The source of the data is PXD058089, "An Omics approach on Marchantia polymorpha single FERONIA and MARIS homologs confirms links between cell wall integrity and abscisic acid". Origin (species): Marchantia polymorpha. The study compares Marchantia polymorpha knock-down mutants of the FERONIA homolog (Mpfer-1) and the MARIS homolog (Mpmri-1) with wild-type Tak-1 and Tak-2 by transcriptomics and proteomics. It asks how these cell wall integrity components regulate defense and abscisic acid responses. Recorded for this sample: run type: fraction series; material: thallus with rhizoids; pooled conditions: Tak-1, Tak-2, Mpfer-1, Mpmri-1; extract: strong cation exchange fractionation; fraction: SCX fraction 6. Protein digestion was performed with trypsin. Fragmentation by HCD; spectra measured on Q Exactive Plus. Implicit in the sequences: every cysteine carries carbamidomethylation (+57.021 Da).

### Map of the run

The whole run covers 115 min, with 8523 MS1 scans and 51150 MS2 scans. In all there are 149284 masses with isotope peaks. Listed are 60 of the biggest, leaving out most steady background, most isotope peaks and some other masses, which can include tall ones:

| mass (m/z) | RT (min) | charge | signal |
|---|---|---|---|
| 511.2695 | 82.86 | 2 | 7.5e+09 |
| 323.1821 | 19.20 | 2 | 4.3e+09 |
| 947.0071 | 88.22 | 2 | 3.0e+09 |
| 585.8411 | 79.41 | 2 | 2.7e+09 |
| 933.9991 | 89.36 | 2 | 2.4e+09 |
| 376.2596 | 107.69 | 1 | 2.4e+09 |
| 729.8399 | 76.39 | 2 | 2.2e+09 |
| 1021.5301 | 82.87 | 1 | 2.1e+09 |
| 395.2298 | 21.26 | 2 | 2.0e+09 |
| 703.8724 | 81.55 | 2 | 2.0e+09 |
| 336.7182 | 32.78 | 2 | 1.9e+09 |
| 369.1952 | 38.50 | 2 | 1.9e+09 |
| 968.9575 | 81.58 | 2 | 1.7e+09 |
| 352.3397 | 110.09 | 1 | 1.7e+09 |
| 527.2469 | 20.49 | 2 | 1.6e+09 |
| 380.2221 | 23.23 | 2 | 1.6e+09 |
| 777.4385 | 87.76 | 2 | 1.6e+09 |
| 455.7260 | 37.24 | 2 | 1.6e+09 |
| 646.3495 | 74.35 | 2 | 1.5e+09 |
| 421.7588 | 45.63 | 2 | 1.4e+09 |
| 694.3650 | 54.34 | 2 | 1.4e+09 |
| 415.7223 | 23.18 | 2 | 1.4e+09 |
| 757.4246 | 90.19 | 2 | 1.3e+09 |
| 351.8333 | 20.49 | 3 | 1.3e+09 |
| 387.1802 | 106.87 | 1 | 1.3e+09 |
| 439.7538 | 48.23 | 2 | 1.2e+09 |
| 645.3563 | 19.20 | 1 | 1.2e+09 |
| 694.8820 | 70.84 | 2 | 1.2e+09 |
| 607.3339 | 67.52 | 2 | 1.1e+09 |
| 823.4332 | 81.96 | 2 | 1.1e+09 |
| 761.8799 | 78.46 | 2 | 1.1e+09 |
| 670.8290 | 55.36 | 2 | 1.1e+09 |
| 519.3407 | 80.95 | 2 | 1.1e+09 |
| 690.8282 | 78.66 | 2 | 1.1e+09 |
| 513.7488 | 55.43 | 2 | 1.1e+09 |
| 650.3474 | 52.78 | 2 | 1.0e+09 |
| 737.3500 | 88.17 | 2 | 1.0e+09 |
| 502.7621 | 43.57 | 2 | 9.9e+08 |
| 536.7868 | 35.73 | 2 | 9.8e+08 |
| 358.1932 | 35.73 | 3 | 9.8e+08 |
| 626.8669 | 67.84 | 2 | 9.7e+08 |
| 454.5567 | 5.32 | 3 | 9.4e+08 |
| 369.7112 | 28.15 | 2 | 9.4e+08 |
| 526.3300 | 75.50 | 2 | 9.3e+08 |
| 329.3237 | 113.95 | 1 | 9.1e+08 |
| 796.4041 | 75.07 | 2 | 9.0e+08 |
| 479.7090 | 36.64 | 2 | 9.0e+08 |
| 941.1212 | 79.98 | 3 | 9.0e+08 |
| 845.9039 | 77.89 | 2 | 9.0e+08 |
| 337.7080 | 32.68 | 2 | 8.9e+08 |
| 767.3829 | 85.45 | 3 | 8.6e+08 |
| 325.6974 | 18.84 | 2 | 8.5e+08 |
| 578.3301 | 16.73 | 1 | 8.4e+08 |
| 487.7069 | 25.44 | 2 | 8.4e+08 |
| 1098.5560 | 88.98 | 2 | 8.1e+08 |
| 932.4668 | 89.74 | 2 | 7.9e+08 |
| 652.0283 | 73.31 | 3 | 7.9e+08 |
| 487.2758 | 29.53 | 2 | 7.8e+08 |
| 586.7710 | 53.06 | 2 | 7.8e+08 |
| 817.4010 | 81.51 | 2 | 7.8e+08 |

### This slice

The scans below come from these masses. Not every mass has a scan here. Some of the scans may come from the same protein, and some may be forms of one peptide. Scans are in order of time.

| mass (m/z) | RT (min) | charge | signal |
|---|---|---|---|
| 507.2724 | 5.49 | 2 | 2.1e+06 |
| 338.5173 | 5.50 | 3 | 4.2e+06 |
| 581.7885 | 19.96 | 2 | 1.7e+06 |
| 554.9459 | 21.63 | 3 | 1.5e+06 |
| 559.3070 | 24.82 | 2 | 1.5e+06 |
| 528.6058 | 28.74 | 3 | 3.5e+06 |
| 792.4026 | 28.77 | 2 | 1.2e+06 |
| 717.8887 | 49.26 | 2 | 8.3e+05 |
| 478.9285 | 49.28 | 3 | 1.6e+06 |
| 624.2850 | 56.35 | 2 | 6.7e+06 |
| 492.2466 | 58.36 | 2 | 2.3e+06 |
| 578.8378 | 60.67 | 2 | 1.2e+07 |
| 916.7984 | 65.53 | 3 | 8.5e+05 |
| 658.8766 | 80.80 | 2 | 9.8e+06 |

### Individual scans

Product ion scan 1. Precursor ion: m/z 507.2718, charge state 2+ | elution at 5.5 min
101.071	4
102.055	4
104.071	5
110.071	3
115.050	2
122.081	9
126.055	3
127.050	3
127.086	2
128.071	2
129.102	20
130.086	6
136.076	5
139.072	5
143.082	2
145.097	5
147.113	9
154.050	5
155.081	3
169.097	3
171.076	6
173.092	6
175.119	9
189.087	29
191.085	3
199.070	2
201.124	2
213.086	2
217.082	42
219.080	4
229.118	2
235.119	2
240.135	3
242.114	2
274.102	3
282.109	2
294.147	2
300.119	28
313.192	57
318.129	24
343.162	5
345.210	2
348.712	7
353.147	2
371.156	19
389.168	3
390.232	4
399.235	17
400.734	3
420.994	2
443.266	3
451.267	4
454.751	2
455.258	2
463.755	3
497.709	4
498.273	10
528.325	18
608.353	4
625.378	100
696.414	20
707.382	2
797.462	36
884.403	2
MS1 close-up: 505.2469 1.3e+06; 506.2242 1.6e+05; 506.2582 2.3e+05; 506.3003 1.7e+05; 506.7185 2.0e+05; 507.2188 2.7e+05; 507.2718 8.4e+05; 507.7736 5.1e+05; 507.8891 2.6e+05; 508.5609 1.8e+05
Marked peaks:
y1: 175.12
y4: 528.33
y5: 625.38
y5 2+: 313.19
y6: 696.41
y6 2+: 348.71
y7: 797.46
y7 2+: 399.24
y8 2+: 463.76
b2: 217.08
b3: 318.13
b4: 389.17
y5-NH3: 608.35
y7-H2O 2+: 390.23
y8-H2O 2+: 454.75
b2-H2O: 199.07
b3-H2O: 300.12
b4-H2O: 371.16
a2: 189.09
internal TA-CO: 145.10
internal TA-H2O: 155.08
internal AP: 169.10
internal TA: 173.09
internal PPQK: 451.27
Q immonium: 101.07
E immonium: 102.06
What it could be:
1. SETAPPQKR (near certain, 99%)

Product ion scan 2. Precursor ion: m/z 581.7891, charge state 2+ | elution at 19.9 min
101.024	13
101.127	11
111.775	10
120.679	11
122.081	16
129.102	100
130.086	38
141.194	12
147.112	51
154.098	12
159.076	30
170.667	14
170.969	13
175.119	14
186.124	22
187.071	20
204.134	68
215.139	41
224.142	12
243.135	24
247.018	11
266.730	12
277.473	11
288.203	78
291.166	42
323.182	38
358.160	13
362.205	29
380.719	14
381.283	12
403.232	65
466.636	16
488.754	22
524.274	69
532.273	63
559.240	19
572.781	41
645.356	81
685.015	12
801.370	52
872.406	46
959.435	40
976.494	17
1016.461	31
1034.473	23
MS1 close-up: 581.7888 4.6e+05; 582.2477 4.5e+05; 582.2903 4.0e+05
Marked peaks:
y1: 147.11
y2: 204.13
y3: 291.17
y4: 362.21
y7 2+: 380.72
y9: 976.49
y9 2+: 488.75
y10 2+: 524.27
b2: 187.07
b5: 559.24
b7: 801.37
b8: 872.41
b9: 959.44
b10: 1016.46
y1-H2O: 129.10
y1-NH3: 130.09
y2-H2O: 186.12
a2: 159.08
parent-H2O 2+: 572.78
internal IE-CO: 215.14
internal IE: 243.14
What it could be:
1. DATDRIEASGK (near certain, 99%)

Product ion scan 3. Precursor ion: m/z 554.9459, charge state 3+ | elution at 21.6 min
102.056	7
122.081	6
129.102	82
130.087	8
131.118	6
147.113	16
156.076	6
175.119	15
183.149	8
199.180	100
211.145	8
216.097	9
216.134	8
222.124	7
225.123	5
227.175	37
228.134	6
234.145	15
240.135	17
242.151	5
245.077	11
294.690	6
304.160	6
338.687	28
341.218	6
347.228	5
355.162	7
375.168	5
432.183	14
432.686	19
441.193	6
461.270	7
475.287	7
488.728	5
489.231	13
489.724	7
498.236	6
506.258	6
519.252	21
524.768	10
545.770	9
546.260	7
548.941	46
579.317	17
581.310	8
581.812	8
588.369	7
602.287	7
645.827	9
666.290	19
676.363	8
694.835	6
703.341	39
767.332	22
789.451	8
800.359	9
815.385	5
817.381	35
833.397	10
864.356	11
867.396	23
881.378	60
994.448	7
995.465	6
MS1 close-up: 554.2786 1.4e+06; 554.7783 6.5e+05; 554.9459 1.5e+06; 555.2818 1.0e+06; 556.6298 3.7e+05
Marked peaks:
y1: 147.11
y2: 234.15
y3: 347.23
y4: 461.27
y7: 833.40
y9 2+: 524.77
y10 2+: 581.31
y11 2+: 645.83
y12 2+: 703.34
y1-H2O: 129.10
y1-NH3: 130.09
y2-H2O: 216.13
y7-H2O: 815.39
y12-NH3 2+: 694.84
b2-H2O: 240.14
b3-H2O: 355.16
a1: 102.06
parent-H2O 3+: 548.94
y10 2+ M+1: 581.81
What it could be:
1. EKDELSKENENLSK (near certain, 99%)
Probably co-isolated: LLNTM(+15.99)SQER/2 at m/z 554.28, with y1 175.12, b2 227.18, y2 304.16, b3 341.22, y4 519.25, y5 666.29, y6 767.33, y7 881.38

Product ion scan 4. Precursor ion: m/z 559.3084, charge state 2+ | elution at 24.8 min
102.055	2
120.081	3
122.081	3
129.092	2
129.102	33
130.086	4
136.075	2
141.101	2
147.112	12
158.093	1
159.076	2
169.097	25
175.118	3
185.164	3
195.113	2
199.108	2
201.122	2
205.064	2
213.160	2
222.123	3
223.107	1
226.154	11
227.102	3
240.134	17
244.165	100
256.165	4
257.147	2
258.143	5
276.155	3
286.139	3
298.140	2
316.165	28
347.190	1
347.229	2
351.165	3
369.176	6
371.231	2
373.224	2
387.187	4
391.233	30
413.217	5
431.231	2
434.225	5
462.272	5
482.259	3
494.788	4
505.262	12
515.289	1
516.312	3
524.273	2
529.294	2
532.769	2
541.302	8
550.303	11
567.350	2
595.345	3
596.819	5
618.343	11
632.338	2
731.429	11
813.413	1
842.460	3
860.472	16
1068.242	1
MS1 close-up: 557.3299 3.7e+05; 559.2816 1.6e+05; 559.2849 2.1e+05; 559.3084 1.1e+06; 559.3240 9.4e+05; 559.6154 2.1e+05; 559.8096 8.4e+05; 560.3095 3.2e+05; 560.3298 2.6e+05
Marked peaks:
y1: 147.11
y2: 276.16
y3: 347.19
y4: 434.23
y5: 505.26
y6: 618.34
y7: 731.43
y8: 860.47
y9 2+: 494.79
b2: 258.14
b3: 387.19
b8: 842.46
y1-H2O: 129.10
y1-NH3: 130.09
b2-H2O: 240.13
b3-H2O: 369.18
b4-H2O: 482.26
b5-H2O: 595.35
b8-NH3 2+: 413.22
a1: 102.06
parent-H2O 2+: 550.30
internal KEL: 371.23
What it could be:
1. EKELLASAEK (near certain, 99%)

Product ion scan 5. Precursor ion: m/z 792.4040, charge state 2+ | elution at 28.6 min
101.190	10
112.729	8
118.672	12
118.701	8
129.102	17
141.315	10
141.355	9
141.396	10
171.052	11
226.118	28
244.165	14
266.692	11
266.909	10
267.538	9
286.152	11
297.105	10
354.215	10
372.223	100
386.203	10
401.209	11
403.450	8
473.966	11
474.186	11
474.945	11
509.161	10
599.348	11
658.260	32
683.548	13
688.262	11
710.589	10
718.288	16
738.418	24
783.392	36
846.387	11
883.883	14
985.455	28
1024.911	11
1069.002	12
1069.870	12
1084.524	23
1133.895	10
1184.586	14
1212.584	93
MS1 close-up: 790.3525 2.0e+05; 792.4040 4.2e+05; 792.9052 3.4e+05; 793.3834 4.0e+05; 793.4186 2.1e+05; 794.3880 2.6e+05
Marked peaks:
y3: 372.22
y5: 599.35
y7 2+: 401.21
b2: 286.15
b7: 783.39
b9: 985.46
b10: 1084.52
b11: 1212.58
y1-H2O: 129.10
y3-H2O: 354.22
y11-NH3: 1184.59
internal QP: 226.12
What it could be:
1. ERPLAESSDVQPQK (very likely, 90%)

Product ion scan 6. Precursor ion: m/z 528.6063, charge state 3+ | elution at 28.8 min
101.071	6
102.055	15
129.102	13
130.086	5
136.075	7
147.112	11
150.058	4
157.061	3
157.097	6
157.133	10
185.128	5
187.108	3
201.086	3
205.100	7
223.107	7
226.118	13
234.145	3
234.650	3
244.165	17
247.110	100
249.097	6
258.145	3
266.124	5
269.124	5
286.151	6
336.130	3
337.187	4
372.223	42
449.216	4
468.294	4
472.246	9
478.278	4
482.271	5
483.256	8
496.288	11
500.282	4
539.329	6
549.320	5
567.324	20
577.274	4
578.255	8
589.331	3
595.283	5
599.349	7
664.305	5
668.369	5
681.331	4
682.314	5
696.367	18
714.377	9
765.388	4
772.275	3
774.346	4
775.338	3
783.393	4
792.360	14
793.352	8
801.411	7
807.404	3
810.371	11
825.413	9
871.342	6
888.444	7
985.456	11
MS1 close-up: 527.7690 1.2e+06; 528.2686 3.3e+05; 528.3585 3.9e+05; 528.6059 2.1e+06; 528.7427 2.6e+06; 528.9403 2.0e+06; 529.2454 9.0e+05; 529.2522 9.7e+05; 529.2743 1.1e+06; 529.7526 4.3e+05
Same neutral mass as scan 5, at another charge and at about the same time. Recurring here: that scan's b2, b7, b9, y3 and y5.
Marked peaks:
y1: 147.11
y3: 372.22
y4: 500.28
y5: 599.35
y6: 714.38
y7: 801.41
y8: 888.44
b2: 286.15
b4: 496.29
b5: 567.32
b6: 696.37
b7: 783.39
b9: 985.46
y1-H2O: 129.10
y1-NH3: 130.09
y2-NH3: 258.15
y4-H2O: 482.27
y4-NH3: 483.26
b2-NH3: 269.12
b4-H2O: 478.28
b7-H2O: 765.39
a1: 102.06
a4: 468.29
a5: 539.33
a6: 668.37
Q immonium: 101.07
What it could be:
1. ERPLAESSDVQPQK (near certain, 99%)

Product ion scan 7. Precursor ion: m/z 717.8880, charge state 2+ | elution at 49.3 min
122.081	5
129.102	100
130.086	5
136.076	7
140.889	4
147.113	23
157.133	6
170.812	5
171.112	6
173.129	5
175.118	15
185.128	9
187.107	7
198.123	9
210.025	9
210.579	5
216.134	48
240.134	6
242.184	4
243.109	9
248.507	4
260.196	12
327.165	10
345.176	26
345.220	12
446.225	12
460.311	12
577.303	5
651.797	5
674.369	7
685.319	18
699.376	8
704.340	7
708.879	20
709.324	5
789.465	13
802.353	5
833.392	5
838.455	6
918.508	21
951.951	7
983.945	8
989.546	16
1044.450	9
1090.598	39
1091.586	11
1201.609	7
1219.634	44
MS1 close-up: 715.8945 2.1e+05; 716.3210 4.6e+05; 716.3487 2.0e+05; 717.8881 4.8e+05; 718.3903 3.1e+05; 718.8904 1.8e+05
Marked peaks:
y1: 147.11
y2: 260.20
y4: 460.31
y7: 789.47
y8: 918.51
y9: 989.55
y10: 1090.60
y11: 1219.63
y12 2+: 674.37
b2: 216.13
b3: 345.18
b4: 446.23
y1-H2O: 129.10
y1-NH3: 130.09
y2-H2O: 242.18
b2-H2O: 198.12
b3-H2O: 327.17
parent-H2O 2+: 708.88
internal VS: 187.11
What it could be:
1. SKETAETEVSLLK (near certain, 99%)

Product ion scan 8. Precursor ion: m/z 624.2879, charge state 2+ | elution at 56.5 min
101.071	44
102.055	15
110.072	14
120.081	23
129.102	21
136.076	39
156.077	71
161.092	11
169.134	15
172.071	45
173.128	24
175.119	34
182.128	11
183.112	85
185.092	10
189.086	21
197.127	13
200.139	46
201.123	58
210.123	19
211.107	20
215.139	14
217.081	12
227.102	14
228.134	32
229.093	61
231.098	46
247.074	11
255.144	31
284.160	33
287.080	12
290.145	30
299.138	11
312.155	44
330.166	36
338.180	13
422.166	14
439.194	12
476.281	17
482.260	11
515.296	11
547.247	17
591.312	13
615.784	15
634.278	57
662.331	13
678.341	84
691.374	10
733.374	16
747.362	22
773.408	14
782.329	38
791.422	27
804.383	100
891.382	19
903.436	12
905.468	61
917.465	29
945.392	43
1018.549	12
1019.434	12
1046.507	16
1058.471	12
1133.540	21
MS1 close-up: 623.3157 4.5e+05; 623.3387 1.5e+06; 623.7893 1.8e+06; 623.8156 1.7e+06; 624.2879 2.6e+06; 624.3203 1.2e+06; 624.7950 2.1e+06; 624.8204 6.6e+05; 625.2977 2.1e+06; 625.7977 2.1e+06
Marked peaks:
y1: 175.12
y6: 782.33
y7: 945.39
y8: 1058.47
b2: 189.09
b3-H2O: 284.16
a2: 161.09
E immonium: 102.06
F immonium: 120.08
Y immonium: 136.08
What it could be:
1. TSLYSDEEFR isolated at M+1 (likely, 75%)
2. something else (long shot, 25%)

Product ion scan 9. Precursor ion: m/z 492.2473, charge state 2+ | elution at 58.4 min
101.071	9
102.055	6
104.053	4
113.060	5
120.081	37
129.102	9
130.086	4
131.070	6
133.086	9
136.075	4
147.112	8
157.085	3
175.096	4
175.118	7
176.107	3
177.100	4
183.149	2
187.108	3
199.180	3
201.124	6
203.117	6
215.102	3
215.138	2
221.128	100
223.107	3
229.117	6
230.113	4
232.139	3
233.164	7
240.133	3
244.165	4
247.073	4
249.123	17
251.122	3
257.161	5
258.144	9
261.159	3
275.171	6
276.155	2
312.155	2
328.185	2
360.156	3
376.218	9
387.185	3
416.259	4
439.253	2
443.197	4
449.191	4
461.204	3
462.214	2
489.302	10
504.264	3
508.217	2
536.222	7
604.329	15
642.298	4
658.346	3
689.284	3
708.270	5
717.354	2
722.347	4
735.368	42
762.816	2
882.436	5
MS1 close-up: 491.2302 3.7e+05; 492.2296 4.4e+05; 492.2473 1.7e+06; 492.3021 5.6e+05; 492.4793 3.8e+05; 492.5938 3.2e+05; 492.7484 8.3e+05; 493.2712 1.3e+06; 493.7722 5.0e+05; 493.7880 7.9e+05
Marked peaks:
y1: 147.11
y2: 275.17
y3: 376.22
y4: 489.30
y5: 604.33
y6: 735.37
y7: 882.44
b2: 249.12
y1-H2O: 129.10
y1-NH3: 130.09
y2-H2O: 257.16
y2-NH3: 258.14
y6-H2O: 717.35
a2: 221.13
internal DL-CO: 201.12
internal LT: 215.14
internal DL: 229.12
internal TQ: 230.11
internal MD: 247.07
internal MDL: 360.16
internal MDLT: 461.20
Q immonium: 101.07
M immonium: 104.05
F immonium: 120.08
What it could be:
1. TFMDLTQK (near certain, 99%)

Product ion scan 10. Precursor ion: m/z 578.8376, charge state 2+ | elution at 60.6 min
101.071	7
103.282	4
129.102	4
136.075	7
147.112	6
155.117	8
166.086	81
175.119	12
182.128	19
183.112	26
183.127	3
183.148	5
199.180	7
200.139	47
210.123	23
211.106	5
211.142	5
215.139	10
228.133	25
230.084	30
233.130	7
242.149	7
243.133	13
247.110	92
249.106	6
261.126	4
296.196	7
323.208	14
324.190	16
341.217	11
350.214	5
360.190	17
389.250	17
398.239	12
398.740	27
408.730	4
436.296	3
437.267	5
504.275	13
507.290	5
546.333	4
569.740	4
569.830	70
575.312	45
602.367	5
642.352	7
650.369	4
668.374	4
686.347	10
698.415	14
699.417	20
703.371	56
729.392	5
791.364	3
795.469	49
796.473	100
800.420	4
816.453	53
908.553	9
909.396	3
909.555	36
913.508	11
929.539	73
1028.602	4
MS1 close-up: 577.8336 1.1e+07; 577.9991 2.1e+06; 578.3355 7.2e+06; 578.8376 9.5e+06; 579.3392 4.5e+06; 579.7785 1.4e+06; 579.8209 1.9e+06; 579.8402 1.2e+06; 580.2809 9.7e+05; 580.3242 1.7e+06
Marked peaks:
y1: 175.12
y3: 389.25
y4: 504.28
y5: 575.31
y6: 703.37
y7: 816.45
y7 2+: 408.73
y8: 929.54
y9: 1028.60
b2: 228.13
b3: 341.22
y6-NH3: 686.35
b2-H2O: 210.12
b2-NH3: 211.11
b3-H2O: 323.21
b3-NH3: 324.19
a1: 101.07
a2: 200.14
parent-H2O 2+: 569.83
internal TI: 215.14
internal LQ: 242.15
What it could be:
1. QVLLQADTIR (near certain, 99%)

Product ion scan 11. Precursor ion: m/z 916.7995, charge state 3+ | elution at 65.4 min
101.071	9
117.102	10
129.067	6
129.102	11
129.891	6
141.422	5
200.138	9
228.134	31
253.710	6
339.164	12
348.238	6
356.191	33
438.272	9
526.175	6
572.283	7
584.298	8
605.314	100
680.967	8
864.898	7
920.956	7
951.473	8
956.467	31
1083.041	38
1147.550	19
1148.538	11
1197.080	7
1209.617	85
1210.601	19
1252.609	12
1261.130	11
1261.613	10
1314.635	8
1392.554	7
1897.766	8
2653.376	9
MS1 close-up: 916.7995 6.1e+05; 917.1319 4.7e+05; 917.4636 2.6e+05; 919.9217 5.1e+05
Marked peaks:
y10: 1209.62
y10 2+: 605.31
y17 2+: 920.96
y20 2+: 1083.04
y21 2+: 1147.55
y22 2+: 1197.08
y23 2+: 1261.13
b2: 228.13
b3: 356.19
b5: 584.30
y23-NH3 2+: 1252.61
b3-NH3: 339.16
a2: 200.14
internal PQVI: 438.27
Q immonium: 101.07
What it could be:
1. VQQVEPQVISAGTSDPPPRTDIEER (very likely, 90%)

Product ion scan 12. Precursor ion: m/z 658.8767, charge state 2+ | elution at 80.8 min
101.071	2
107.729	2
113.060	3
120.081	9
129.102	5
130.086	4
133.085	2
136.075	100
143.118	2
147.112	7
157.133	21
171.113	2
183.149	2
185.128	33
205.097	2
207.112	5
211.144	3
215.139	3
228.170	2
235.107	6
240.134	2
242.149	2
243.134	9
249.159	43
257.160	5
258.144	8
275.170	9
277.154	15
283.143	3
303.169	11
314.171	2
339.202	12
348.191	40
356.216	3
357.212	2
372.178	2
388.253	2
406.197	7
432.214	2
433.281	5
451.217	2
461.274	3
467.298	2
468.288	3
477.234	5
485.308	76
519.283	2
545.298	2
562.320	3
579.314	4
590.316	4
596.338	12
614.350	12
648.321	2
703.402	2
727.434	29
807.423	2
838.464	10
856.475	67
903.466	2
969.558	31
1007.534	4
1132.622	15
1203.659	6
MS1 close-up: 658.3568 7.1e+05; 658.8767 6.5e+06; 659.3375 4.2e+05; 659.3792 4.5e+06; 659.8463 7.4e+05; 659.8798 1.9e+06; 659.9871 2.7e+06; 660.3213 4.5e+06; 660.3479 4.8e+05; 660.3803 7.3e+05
Marked peaks:
y1: 147.11
y2: 275.17
y3: 388.25
y4: 485.31
y5: 614.35
y6: 727.43
y7: 856.48
y8: 969.56
y9: 1132.62
y10: 1203.66
b2: 185.13
b3: 348.19
b4: 461.27
b5: 590.32
b6: 703.40
y1-H2O: 129.10
y1-NH3: 130.09
y2-H2O: 257.16
y2-NH3: 258.14
y4-H2O: 467.30
y5-H2O: 596.34
y7-H2O: 838.46
a2: 157.13
a4: 433.28
a5: 562.32
internal PL-CO: 183.15
internal AY-CO: 207.11
internal PL: 211.14
internal IE-CO: 215.14
internal AY: 235.11
internal LQ: 242.15
internal IE: 243.13
internal YI-CO: 249.16
internal YI: 277.15
internal PLQ: 339.20
internal IEL: 356.22
internal ELE: 372.18
internal YIE: 406.20
internal AYIE: 477.23
internal YIEL: 519.28
Q immonium: 101.07
Y immonium: 136.08
What it could be:
1. LAYIELEPLQK (near certain, 99%)

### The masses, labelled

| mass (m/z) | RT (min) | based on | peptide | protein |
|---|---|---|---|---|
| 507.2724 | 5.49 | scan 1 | SETAPPQKR | Uncharacterized protein (A0A2R6X1T4) |
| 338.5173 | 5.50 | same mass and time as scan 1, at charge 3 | SETAPPQKR | Uncharacterized protein (A0A2R6X1T4) |
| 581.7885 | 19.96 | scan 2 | DATDRIEASGK | Uncharacterized protein (A0A2R6X1T4) |
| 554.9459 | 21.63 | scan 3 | EKDELSKENENLSK | Uncharacterized protein (A0A2R6X1T4) |
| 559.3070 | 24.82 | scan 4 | EKELLASAEK | Uncharacterized protein (A0A2R6X1T4) |
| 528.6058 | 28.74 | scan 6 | ERPLAESSDVQPQK | Uncharacterized protein (A0A2R6X1T4) |
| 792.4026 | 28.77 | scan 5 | ERPLAESSDVQPQK | Uncharacterized protein (A0A2R6X1T4) |
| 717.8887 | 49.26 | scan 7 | SKETAETEVSLLK | Uncharacterized protein (A0A2R6X1T4) |
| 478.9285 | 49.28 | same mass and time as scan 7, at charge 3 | SKETAETEVSLLK | Uncharacterized protein (A0A2R6X1T4) |
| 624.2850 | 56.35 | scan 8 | TSLYSDEEFR isolated at M+1 (uncertain) | Uncharacterized protein (A0A2R6X1T4), if the peptide is right |
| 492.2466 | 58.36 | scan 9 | TFMDLTQK | Uncharacterized protein (A0A2R6X1T4) |
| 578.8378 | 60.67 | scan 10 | QVLLQADTIR | Uncharacterized protein (A0A2R6X1T4) |
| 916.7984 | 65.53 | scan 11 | VQQVEPQVISAGTSDPPPRTDIEER | Uncharacterized protein (A0A2R6X1T4) |
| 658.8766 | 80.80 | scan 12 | LAYIELEPLQK | Uncharacterized protein (A0A2R6X1T4) |

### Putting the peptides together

- Scans 1, 2, 3, 4, 5, 6, 7, 9, 10, 11 and 12: 10 peptides of Uncharacterized protein (MARPO_0042s0082, A0A2R6X1T4). These scans cover residues 791-800, 879-889, 1098-1107, 1218-1230, 1311-1321, 1456-1469, 1557-1564, 1582-1606, 1876-1884 and 1951-1964 of its 2380 residues. Scan 8 may belong here too.